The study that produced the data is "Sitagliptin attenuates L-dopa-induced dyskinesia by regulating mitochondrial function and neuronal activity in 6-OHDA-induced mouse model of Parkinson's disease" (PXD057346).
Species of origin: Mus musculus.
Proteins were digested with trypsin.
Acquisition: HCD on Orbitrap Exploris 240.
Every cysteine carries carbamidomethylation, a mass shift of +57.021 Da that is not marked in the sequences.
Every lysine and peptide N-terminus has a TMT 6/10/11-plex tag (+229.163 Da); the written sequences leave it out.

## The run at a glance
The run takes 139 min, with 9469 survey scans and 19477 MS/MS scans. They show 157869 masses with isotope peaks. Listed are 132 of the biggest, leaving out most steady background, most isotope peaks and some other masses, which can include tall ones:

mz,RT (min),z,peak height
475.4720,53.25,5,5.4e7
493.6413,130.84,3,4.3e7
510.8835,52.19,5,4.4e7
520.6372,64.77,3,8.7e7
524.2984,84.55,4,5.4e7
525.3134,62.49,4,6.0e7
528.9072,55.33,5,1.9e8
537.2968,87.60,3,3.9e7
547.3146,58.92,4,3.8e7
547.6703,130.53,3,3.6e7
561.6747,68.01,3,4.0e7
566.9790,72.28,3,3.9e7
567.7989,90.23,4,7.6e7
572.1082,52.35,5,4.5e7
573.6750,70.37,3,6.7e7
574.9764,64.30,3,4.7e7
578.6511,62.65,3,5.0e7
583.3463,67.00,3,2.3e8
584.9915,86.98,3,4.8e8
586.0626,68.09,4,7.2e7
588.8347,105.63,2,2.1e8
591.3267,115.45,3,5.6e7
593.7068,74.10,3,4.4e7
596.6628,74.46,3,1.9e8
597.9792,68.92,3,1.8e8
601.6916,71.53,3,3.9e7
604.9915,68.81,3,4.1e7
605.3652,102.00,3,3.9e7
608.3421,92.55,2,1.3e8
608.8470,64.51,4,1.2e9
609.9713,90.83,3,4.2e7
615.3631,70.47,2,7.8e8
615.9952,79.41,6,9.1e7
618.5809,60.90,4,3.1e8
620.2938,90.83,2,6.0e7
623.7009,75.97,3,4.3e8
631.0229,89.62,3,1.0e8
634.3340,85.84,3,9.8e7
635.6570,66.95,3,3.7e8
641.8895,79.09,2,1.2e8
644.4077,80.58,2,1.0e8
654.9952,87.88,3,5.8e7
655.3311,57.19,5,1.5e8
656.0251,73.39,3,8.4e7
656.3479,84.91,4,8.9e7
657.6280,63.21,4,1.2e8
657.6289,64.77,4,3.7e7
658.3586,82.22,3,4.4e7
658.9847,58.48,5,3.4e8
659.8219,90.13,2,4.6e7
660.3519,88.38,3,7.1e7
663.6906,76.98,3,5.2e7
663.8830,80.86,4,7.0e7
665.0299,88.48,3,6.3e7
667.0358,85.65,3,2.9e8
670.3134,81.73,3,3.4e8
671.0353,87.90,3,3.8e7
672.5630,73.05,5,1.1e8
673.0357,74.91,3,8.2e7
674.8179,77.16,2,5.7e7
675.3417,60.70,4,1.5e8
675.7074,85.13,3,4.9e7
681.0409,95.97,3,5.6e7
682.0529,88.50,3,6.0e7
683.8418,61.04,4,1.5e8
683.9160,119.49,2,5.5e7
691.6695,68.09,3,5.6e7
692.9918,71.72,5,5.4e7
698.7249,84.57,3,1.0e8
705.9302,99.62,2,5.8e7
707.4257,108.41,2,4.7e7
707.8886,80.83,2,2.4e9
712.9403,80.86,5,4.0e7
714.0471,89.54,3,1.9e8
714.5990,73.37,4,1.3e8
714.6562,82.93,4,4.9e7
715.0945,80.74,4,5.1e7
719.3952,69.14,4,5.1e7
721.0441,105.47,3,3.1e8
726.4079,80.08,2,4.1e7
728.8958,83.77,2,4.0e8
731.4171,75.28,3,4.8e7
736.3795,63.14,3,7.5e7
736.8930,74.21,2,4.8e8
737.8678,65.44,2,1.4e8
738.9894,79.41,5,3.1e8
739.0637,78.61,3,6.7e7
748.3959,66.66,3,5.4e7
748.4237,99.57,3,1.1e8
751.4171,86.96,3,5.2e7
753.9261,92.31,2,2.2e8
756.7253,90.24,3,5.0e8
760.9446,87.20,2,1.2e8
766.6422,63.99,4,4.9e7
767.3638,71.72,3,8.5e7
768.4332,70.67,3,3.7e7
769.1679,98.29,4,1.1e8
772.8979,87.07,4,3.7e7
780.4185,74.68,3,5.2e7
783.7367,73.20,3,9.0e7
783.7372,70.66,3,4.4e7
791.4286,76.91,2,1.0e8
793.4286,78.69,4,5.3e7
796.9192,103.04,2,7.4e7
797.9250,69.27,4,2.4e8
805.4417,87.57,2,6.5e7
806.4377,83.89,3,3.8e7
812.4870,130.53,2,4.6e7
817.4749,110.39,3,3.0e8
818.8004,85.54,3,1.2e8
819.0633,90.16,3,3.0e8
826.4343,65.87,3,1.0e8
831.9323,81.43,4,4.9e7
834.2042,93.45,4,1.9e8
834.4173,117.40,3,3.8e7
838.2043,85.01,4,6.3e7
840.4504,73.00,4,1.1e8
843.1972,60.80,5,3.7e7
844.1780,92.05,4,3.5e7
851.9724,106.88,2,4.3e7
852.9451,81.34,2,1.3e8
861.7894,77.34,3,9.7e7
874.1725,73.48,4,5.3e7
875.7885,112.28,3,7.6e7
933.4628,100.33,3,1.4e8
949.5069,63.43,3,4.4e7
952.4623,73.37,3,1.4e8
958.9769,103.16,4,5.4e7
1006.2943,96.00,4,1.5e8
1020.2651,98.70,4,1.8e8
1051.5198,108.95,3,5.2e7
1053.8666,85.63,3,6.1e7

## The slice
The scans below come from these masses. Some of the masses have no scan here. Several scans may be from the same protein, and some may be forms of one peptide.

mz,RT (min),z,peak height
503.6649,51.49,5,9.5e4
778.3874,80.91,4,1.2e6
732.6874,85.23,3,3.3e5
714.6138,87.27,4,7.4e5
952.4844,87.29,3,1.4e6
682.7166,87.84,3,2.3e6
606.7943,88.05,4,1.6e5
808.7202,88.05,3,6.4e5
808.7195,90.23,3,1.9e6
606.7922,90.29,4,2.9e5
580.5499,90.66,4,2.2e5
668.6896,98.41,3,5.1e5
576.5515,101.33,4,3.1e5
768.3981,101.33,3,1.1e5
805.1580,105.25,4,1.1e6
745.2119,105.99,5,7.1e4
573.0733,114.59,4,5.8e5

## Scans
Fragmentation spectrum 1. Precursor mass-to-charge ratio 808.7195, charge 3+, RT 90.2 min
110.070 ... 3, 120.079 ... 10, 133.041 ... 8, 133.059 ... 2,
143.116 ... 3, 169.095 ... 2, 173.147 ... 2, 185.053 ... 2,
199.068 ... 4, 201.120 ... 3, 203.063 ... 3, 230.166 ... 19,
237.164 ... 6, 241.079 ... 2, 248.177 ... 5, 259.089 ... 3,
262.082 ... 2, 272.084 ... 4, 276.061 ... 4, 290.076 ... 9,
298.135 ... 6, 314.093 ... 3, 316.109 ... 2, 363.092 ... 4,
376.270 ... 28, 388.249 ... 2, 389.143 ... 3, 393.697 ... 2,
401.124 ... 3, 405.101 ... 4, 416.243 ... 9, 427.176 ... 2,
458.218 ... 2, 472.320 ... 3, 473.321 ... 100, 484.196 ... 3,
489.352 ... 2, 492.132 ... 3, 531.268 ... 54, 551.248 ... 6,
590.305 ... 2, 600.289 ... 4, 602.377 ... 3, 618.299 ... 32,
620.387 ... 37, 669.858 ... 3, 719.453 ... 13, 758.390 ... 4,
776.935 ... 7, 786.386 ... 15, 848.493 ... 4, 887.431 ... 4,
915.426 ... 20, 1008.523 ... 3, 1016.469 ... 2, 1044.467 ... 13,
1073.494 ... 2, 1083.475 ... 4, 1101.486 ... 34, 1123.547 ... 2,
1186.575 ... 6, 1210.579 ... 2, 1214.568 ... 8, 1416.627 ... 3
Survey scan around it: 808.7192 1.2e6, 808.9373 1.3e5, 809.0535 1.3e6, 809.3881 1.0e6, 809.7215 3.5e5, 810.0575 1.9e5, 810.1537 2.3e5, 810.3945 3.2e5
Peptide call: WN[Deamidated]SPAEEGLSDCEVFPK, confident
From: Heat shock 70 kDa protein 4 (Hspa4, Q61316)
Peaks accounted for: 473.32: y2, 531.27: b2, 620.39: y3, 1101.49: b8, 618.30: b3, 376.27: y1, 915.43: b6, 230.17: intact tag, 786.39: b5, 719.45: y4, 1044.47: b7, 120.08: F immonium, 416.24: b1, 290.08: int CE, 1214.57: b9, 133.04: C(cam) immonium, 298.14: int PAE, 1186.58: a9, 237.16: y2 2+, 600.29: b3-H2O, 276.06: int DC, 887.43: a6, 848.49: y5, 758.39: a5, 1083.48: b8-H2O, 405.10: int DCE, 363.09: int SDC, 1416.63: b11, 203.06: int N[Deamidated]S, 602.38: y3-H2O, 259.09: int EE, 201.12: int LS, 1008.52: y6, 389.14: int CEV, 484.20: int PAEEG, 492.13: int SDCE, 262.08: int CE-CO, 1073.49: a8, 1016.47: a7, 427.18: int PAEE, 1210.58: y8, 169.10: int PA, 185.05: int N[Deamidated]S-H2O, 590.31: a3, 1123.55: y7, 241.08: int EE-H2O, 388.25: a1, 316.11: int EEG

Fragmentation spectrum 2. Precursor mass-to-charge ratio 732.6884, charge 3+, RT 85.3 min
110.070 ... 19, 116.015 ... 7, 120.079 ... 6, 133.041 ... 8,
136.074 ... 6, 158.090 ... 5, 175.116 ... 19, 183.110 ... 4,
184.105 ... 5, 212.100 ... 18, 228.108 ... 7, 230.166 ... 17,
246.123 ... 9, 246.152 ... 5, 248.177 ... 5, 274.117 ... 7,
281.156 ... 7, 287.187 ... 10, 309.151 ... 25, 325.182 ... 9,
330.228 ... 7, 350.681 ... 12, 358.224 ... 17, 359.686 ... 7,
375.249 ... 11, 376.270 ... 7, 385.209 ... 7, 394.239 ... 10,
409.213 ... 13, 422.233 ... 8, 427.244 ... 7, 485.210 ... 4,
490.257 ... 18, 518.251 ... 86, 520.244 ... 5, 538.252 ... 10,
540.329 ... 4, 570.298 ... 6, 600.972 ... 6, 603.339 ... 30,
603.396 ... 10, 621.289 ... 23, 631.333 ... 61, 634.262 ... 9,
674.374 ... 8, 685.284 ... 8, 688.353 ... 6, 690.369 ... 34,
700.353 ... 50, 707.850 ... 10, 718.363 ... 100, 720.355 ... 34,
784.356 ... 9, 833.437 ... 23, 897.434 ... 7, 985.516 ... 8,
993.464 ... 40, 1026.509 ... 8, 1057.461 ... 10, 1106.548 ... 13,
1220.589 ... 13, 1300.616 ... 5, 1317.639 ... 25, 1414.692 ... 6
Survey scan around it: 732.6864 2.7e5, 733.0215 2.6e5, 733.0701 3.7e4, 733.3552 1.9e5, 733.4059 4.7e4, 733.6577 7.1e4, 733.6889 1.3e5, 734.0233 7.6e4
Peptide call: GACLSPPNLCLVM[Oxidation]EYAR, confident
From: Mitogen-activated protein kinase kinase kinase 10 (Map3k10, Q66L42)
Peaks accounted for: 718.36: b5, 518.25: b3, 631.33: b4, 700.35: b5-H2O, 993.46: y8-CH4SO, 720.36: y6-CH4SO, 690.37: a5, 603.34: a4, 309.15: int PPN, 1317.64: y11-CH4SO, 833.44: y7-CH4SO, 621.29: y5-CH4SO, 175.12: y1, 490.26: a3, 212.10: int PN, 358.22: b2, 230.17: intact tag, 1220.59: y10-CH4SO, 1106.55: y9-CH4SO, 409.21: y3, 538.25: y4, 1057.46: y8, 287.19: b1, 784.36: y6, 246.12: int CL-CO, 325.18: int PNL, 685.28: y5, 422.23: int PPNL, 133.04: C(cam) immonium, 1026.51: b8, 274.12: int CL, 897.43: y7, 330.23: a2, 1414.69: y12-CH4SO, 136.07: Y immonium, 246.15: y2, 158.09: y1-NH3, 184.11: int PN-CO, 520.24: y4-H2O, 485.21: int PNLC

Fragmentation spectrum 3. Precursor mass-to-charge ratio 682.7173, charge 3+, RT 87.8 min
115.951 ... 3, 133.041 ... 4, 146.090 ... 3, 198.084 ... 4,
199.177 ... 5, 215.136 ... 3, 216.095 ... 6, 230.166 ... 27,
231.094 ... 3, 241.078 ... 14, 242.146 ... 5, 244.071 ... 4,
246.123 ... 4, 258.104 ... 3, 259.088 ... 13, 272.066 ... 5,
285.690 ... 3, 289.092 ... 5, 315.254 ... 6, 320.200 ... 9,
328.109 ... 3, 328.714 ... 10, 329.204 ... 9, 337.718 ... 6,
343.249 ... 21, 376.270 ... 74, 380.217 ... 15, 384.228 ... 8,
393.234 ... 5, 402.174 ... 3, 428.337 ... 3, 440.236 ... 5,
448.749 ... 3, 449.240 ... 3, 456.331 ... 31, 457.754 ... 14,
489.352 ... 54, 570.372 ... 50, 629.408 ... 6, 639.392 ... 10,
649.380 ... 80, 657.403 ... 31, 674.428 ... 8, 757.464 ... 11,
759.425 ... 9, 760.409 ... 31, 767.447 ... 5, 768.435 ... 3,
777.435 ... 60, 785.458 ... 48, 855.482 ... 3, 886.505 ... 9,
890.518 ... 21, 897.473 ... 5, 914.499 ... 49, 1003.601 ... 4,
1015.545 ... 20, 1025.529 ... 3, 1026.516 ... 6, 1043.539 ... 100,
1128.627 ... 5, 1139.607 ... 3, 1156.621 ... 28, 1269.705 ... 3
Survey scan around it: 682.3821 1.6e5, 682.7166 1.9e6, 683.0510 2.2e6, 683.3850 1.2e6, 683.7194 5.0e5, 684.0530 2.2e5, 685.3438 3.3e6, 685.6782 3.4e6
Peptide call: LINSQEELIQCLK, confident
From: Kinesin-like protein KIF21B (Kif21b, Q9QXL1)
Peaks accounted for: 1043.54: b7, 649.38: y3, 376.27: y1, 777.44: y4, 489.35: y2, 570.37: b3, 914.50: b6, 785.46: b5, 456.33: b2, 760.41: y4-NH3, 657.40: b4, 1156.62: b8, 230.17: intact tag, 890.52: y5, 343.25: b1, 1015.55: a7, 241.08: int EE-H2O, 259.09: int EE, 757.46: a5, 639.39: b4-H2O, 759.43: y4-H2O, 886.51: a6, 1026.52: b7-NH3, 315.25: a1, 629.41: a4, 216.10: int SQ, 1128.63: a8, 767.45: b5-H2O, 242.15: int IQ, 897.47: b6-NH3, 289.09: int QC, 1003.60: y6, 198.08: int SQ-H2O, 133.04: C(cam) immonium, 1269.71: b9, 428.34: a2, 258.10: int QE, 402.17: int IQC, 768.44: b5-NH3, 1025.53: b7-H2O, 231.09: int EE-CO, 1139.61: b8-NH3

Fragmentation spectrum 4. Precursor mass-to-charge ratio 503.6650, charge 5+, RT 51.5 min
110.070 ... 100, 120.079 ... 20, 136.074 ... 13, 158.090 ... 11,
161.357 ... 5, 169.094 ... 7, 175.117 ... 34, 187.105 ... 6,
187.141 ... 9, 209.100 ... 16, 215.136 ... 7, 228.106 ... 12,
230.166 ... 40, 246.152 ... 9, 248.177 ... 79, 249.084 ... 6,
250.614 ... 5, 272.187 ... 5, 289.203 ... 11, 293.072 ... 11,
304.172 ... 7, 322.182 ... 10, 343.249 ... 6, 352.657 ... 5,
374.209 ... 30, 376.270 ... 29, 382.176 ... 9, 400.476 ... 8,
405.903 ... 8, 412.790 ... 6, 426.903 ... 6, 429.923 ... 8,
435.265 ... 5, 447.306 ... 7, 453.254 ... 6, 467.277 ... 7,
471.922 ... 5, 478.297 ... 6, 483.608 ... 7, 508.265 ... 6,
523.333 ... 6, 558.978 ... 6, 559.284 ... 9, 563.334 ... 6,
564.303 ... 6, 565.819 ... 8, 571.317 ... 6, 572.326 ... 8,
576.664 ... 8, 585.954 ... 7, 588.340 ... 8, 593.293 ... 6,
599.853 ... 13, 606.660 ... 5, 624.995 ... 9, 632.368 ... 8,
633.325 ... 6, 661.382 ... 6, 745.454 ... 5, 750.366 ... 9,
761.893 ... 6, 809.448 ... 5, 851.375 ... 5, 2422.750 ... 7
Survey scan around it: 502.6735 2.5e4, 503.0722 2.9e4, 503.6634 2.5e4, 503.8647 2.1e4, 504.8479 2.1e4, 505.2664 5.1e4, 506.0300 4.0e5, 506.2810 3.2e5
Peptide call: no peptide assigned

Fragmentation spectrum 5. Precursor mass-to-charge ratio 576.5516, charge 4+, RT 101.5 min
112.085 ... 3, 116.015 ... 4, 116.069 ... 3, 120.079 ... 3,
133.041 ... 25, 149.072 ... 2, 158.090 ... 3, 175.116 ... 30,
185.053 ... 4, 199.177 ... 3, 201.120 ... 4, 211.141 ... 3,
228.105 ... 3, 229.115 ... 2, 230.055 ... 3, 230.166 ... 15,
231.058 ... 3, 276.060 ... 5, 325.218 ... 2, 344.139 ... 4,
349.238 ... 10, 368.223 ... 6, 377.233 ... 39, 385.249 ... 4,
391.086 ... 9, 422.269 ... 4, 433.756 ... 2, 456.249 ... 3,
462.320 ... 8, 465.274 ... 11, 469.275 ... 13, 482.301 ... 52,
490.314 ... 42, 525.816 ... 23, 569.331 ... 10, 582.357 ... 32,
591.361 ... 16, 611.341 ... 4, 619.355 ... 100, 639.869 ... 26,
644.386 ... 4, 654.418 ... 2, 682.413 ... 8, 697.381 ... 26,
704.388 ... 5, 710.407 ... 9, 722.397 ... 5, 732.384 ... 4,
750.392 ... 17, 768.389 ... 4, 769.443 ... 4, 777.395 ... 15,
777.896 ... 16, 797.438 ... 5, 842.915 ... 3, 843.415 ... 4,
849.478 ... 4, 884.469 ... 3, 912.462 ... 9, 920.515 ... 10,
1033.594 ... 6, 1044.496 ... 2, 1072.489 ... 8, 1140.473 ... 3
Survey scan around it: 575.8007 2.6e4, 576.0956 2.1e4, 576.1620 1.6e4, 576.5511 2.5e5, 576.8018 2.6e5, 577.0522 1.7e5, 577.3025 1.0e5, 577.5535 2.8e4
Peptide call: FLEMCDDLLARVEPPLR, confident
From: Heat shock 70 kDa protein 4 (Hspa4, Q61316)
Peaks accounted for: 619.36: b3, 482.30: y4, 490.31: b2, 377.23: b1, 582.36: y10 2+, 175.12: y1, 697.38: y12 2+, 639.87: y11 2+, 133.04: C(cam) immonium, 525.82: y9 2+, 750.39: b4, 591.36: a3, 777.90: y13 2+ M+1, 230.17: intact tag, 777.40: y13 2+, 469.28: y8 2+, 465.27: y4-NH3, 920.52: y8-NH3, 349.24: a1, 391.09: int CDD, 710.41: y6, 462.32: a2, 1033.59: y9-NH3, 368.22: y3-NH3, 276.06: int CD, 722.40: a4, 843.42: y14 2+ M+1, 344.14: int DDL, 611.34: y5, 201.12: int DL-CO, 849.48: y7-NH3, 768.39: y13-H2O 2+, 732.38: b4-H2O, 385.25: y3, 231.06: int DD, 456.25: int ARVE, 842.92: y14 2+, 1140.47: b7, 120.08: F immonium, 112.09: R-NH3 immonium, 211.14: int PL, 158.09: y1-NH3, 229.12: int DL, 433.76: y7 2+

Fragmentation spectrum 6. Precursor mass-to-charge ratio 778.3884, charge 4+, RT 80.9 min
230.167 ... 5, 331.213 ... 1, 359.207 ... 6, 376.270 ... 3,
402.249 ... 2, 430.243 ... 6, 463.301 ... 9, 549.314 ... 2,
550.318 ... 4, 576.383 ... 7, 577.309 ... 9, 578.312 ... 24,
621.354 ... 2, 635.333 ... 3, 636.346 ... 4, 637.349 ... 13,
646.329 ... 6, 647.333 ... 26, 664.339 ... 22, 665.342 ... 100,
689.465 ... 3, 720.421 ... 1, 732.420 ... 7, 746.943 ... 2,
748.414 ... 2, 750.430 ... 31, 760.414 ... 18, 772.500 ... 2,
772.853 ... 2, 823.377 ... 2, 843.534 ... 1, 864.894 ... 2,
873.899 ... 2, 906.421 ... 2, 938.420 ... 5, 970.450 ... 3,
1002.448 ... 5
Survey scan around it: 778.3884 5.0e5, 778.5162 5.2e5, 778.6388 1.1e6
Peptide call: VTYM[Oxidation]EEERNFTTEQVTAM[Oxidation]LLSK, probable
From: Heat shock 70 kDa protein 4 (Hspa4, Q61316)
Peaks accounted for: 463.30: y2, 576.38: y3, 938.42: b13 2+, 230.17: intact tag, 1002.45: b14 2+, 689.47: y4, 376.27: y1, 823.38: b11 2+, 864.89: b12-H2O 2+, 873.90: b12 2+, 772.50: y5-CH4SO, 772.85: b10 2+, 843.53: y6-CH4SO

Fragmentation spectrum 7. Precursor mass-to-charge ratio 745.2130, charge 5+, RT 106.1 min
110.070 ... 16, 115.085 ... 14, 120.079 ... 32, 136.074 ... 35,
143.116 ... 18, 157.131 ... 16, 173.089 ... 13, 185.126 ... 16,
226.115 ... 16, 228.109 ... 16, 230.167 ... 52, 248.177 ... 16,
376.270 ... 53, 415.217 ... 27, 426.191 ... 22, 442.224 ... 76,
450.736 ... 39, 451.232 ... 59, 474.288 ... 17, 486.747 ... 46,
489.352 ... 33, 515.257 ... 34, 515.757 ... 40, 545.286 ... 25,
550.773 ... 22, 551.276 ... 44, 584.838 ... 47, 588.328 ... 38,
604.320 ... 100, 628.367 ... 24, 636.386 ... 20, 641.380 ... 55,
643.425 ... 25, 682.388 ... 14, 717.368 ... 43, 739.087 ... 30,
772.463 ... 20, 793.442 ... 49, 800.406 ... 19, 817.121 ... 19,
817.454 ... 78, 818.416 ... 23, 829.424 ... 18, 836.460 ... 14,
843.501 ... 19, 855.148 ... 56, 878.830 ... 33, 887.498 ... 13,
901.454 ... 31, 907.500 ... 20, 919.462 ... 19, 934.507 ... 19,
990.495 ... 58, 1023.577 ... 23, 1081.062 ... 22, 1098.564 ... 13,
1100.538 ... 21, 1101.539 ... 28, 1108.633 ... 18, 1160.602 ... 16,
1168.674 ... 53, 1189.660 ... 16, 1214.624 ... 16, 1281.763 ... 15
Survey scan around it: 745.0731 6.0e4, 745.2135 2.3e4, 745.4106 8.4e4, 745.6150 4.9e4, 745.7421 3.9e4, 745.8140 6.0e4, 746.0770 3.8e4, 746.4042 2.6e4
Peptide call: LMNETTAVALAYGIYKQDLPALEEKPR, confident
From: Heat shock 70 kDa protein 4 (Hspa4, Q61316)
Peaks accounted for: 990.50: b7, 641.38: y9 2+, 1168.67: y8, 230.17: intact tag, 793.44: y16 3+, 584.84: y8 2+, 717.37: b4, 588.33: b3, 136.07: Y immonium, 901.45: b6-H2O, 739.09: y15 3+, 818.42: b5, 817.12: y17 3+, 919.46: b6, 800.41: b5-H2O, 474.29: b2, 1189.66: y16 2+, 1160.60: b9, 1281.76: y9, 682.39: y13 3+, 887.50: y5

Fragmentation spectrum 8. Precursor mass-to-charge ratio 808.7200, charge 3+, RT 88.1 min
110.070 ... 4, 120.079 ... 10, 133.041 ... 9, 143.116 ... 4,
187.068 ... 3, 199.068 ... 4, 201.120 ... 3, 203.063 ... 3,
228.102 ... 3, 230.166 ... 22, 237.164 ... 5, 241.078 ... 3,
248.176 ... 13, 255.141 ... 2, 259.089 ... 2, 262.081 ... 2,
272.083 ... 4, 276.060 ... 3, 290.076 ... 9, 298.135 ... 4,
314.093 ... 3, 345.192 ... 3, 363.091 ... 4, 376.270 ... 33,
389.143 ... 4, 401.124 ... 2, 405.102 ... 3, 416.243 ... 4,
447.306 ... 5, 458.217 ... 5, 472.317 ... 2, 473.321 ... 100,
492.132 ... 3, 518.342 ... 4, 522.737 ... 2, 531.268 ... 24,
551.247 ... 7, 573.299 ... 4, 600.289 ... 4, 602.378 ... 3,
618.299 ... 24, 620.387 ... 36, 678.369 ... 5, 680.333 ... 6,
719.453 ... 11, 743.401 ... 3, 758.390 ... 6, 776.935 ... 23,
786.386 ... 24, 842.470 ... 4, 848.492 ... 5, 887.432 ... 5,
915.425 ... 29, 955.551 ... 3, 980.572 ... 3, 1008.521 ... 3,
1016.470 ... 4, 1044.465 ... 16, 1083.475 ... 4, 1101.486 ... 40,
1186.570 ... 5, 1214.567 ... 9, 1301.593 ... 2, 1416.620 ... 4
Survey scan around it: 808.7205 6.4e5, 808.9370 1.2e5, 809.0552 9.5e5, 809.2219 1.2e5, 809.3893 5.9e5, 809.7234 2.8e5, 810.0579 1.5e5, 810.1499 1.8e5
The same precursor as scan 1, but 2 min earlier. Recurring here: that scan's b11, y1, y2, y2 2+, y3, y4, y5 and y6.
Peptide call: WN[Deamidated]SPAEEGLSDCEVFPK, confident
From: Heat shock 70 kDa protein 4 (Hspa4, Q61316)
Peaks accounted for: 473.32: y2, 1101.49: b8, 620.39: y3, 376.27: y1, 915.43: b6, 531.27: b2, 786.39: b5, 618.30: b3, 230.17: intact tag, 1044.47: b7, 719.45: y4, 120.08: F immonium, 133.04: C(cam) immonium, 1214.57: b9, 290.08: int CE, 758.39: a5, 848.49: y5, 887.43: a6, 1186.57: a9, 237.16: y2 2+, 1016.47: a7, 416.24: b1, 600.29: b3-H2O, 363.09: int SDC, 298.14: int PAE, 389.14: int CEV, 1416.62: b11, 1083.48: b8-H2O, 276.06: int DC, 405.10: int DCE, 241.08: int EE-H2O, 201.12: int LS, 602.38: y3-H2O, 203.06: int N[Deamidated]S, 187.07: int EG, 1008.52: y6, 492.13: int SDCE, 259.09: int EE, 1301.59: b10, 262.08: int CE-CO

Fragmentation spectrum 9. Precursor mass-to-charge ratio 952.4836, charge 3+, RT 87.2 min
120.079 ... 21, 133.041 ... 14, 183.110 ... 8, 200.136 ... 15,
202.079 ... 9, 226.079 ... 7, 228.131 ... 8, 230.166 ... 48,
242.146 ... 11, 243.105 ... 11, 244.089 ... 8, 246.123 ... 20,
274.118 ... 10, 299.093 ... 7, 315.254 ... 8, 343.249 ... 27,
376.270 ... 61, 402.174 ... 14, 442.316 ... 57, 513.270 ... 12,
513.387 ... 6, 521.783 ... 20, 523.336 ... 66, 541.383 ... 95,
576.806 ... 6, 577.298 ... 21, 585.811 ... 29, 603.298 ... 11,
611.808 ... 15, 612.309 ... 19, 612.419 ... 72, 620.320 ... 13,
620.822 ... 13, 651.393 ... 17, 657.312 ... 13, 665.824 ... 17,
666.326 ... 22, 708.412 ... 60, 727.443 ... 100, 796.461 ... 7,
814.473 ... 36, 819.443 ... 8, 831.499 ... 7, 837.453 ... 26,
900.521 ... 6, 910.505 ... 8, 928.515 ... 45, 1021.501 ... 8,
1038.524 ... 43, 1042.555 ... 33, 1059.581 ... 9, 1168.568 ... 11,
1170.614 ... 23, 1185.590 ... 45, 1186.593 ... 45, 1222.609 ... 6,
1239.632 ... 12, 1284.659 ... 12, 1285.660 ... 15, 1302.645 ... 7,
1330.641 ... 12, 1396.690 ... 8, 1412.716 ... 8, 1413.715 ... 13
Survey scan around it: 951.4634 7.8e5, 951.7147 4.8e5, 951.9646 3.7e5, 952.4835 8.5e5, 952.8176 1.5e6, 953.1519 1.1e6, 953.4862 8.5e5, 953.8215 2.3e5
Peptide call: IVVADSNNQCIQVFSNEGQFK, confident
From: Tripartite motif-containing protein 3 (Trim3, Q9R1R2)
Peaks accounted for: 727.44: b5, 541.38: b3, 612.42: b4, 523.34: y2, 376.27: y1, 708.41: y4, 442.32: b2, 230.17: intact tag, 928.52: b7, 1186.59: y8 M+1, 1185.59: y8, 1038.52: y7, 814.47: b6, 1042.56: b8, 343.25: b1, 837.45: y5, 1170.61: b9, 120.08: F immonium, 246.12: int CI-CO, 651.39: y3, 1285.66: y9 M+1, 200.14: int QV-CO, 402.17: int QCI, 133.04: C(cam) immonium, 1284.66: y9, 1330.64: b10, 242.15: int IQ, 1168.57: y8-NH3, 243.11: int NQ, 274.12: int CI, 202.08: int SN, 315.25: a1, 910.51: b7-H2O, 819.44: y5-H2O, 228.13: int QV, 244.09: int NE, 1412.72: y10, 796.46: b6-H2O, 226.08: int NE-H2O, 1302.65: a10, 900.52: a7, 513.39: a3

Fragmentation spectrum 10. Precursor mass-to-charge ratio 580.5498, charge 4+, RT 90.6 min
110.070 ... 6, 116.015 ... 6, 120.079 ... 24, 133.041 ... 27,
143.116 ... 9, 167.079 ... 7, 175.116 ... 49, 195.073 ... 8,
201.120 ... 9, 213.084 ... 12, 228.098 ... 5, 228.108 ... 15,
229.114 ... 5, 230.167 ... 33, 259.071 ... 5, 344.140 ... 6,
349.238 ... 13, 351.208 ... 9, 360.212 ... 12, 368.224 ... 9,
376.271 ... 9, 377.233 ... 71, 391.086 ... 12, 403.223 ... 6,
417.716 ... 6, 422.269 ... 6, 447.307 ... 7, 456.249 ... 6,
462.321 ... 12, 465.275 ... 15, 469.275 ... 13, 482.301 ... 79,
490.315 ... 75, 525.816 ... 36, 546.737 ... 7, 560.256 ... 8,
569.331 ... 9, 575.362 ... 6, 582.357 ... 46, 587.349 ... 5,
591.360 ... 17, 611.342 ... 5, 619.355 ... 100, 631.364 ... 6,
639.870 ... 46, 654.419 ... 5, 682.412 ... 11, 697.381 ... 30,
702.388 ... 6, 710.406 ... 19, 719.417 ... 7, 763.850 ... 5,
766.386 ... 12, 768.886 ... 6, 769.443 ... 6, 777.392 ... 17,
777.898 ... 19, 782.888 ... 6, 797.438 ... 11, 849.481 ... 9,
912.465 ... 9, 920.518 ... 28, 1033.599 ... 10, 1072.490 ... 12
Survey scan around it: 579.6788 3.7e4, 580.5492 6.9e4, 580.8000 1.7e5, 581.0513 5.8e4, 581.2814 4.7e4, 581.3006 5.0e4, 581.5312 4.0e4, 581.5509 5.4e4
Compared with scan 5, the neutral mass is about 15.99 Da heavier. Recurring here: that scan's y5, y6, y8 2+, y9 2+, y10 2+, y11 2+, y12 2+ and y13 2+. Moved by the same mass: scan 5's b4 to 766.39.
Peptide call: FLEM[Oxidation]CDDLLARVEPPLR, confident
From: Heat shock 70 kDa protein 4 (Hspa4, Q61316)
Peaks accounted for: 619.36: b3, 482.30: y4, 490.32: b2, 377.23: b1, 175.12: y1, 639.87: y11 2+, 582.36: y10 2+, 525.82: y9 2+, 230.17: intact tag, 697.38: y12 2+, 920.52: y8-NH3, 133.04: C(cam) immonium, 120.08: F immonium, 777.90: y13 2+ M+1, 710.41: y6, 591.36: a3, 777.39: y13 2+, 465.28: y4-NH3, 349.24: a1, 469.28: y8 2+, 462.32: a2, 766.39: b4, 391.09: int CDD, 1033.60: y9-NH3, 368.22: y3-NH3, 201.12: int DL-CO, 849.48: y7-NH3, 702.39: b4-CH4SO, 344.14: int DDL, 768.89: y13-NH3 2+, 456.25: int ARVE, 611.34: y5, 229.11: int DL

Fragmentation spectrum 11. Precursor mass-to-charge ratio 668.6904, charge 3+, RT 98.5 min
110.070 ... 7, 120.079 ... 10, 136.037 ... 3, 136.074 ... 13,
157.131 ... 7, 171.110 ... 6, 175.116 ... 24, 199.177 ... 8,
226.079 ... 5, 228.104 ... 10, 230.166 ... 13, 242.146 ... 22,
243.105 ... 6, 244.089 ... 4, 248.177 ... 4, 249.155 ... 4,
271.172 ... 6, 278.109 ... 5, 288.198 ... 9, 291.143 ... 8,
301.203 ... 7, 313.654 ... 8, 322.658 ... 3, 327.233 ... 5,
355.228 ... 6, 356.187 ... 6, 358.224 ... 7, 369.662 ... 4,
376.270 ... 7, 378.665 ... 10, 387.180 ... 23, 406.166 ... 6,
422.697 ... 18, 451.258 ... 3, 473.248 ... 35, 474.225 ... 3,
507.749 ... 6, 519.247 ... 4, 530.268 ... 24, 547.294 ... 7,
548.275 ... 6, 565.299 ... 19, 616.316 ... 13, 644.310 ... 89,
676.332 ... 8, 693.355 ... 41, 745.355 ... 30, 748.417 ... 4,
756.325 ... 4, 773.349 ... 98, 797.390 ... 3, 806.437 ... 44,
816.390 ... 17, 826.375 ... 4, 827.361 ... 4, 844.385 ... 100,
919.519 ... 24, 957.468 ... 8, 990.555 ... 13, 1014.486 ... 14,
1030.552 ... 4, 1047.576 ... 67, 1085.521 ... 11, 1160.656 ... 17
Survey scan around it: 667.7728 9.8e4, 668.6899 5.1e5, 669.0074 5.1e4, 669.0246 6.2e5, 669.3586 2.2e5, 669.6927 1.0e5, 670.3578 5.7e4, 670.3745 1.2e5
Peptide call: AGDGNEAIGALIQNYIR, probable
From: Kinesin-like protein KIF21B (Kif21b, Q9QXL1)
Peaks accounted for: 844.39: b7, 773.35: b6, 644.31: b5, 1047.58: y9, 806.44: y6, 693.36: y5, 473.25: b3, 745.36: a6, 175.12: y1, 530.27: b4, 919.52: y7, 242.15: int IQ, 565.30: y4, 1160.66: y10, 816.39: a7, 1014.49: b9, 990.56: y8, 616.32: a5, 136.07: Y immonium, 230.17: intact tag, 1085.52: b10, 288.20: y2, 957.47: b8, 676.33: y5-NH3, 358.22: b2, 301.20: b1, 355.23: int LIQ, 171.11: int IG, 356.19: int IQN, 243.11: int QN, 548.28: y4-NH3, 406.17: int QNY, 271.17: y2-NH3, 278.11: int NY, 226.08: int NE-H2O, 756.33: b6-NH3, 827.36: b7-NH3, 244.09: int NE, 1030.55: y9-NH3, 826.38: b7-H2O, 519.25: int IQNY, 451.26: y3

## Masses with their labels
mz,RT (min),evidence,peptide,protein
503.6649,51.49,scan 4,unknown,-
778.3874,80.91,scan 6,VTYM[Oxidation]EEERNFTTEQVTAM[Oxidation]LLSK,Hspa4
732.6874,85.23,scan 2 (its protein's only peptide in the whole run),GACLSPPNLCLVM[Oxidation]EYAR,Map3k10 (rests on one peptide)
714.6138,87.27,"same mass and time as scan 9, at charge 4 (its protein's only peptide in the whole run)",IVVADSNNQCIQVFSNEGQFK,Trim3 (rests on one peptide)
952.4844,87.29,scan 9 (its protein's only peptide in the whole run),IVVADSNNQCIQVFSNEGQFK,Trim3 (rests on one peptide)
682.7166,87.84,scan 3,LINSQEELIQCLK,Kif21b
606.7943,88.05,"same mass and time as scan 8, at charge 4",WN[Deamidated]SPAEEGLSDCEVFPK,Hspa4
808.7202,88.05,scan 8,WN[Deamidated]SPAEEGLSDCEVFPK,Hspa4
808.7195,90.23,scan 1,WN[Deamidated]SPAEEGLSDCEVFPK,Hspa4
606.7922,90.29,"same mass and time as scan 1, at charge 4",WN[Deamidated]SPAEEGLSDCEVFPK,Hspa4
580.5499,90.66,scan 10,FLEM[Oxidation]CDDLLARVEPPLR,Hspa4
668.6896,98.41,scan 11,AGDGNEAIGALIQNYIR,Kif21b
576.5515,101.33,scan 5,FLEMCDDLLARVEPPLR,Hspa4
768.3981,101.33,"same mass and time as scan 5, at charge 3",FLEMCDDLLARVEPPLR,Hspa4
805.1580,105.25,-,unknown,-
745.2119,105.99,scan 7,LMNETTAVALAYGIYKQDLPALEEKPR,Hspa4
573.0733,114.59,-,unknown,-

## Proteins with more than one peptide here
- Scans 1, 5, 6, 7, 8 and 10: 4 peptides of Heat shock 70 kDa protein 4 (Hspa4, Q61316). These scans cover residues 103-124, 170-196, 306-322 and 406-422 of its 841 residues.
- Scans 3 and 11: 2 peptides of Kinesin-like protein KIF21B (Kif21b, Q9QXL1). These scans cover residues 193-205 and 468-484 of its 1668 residues.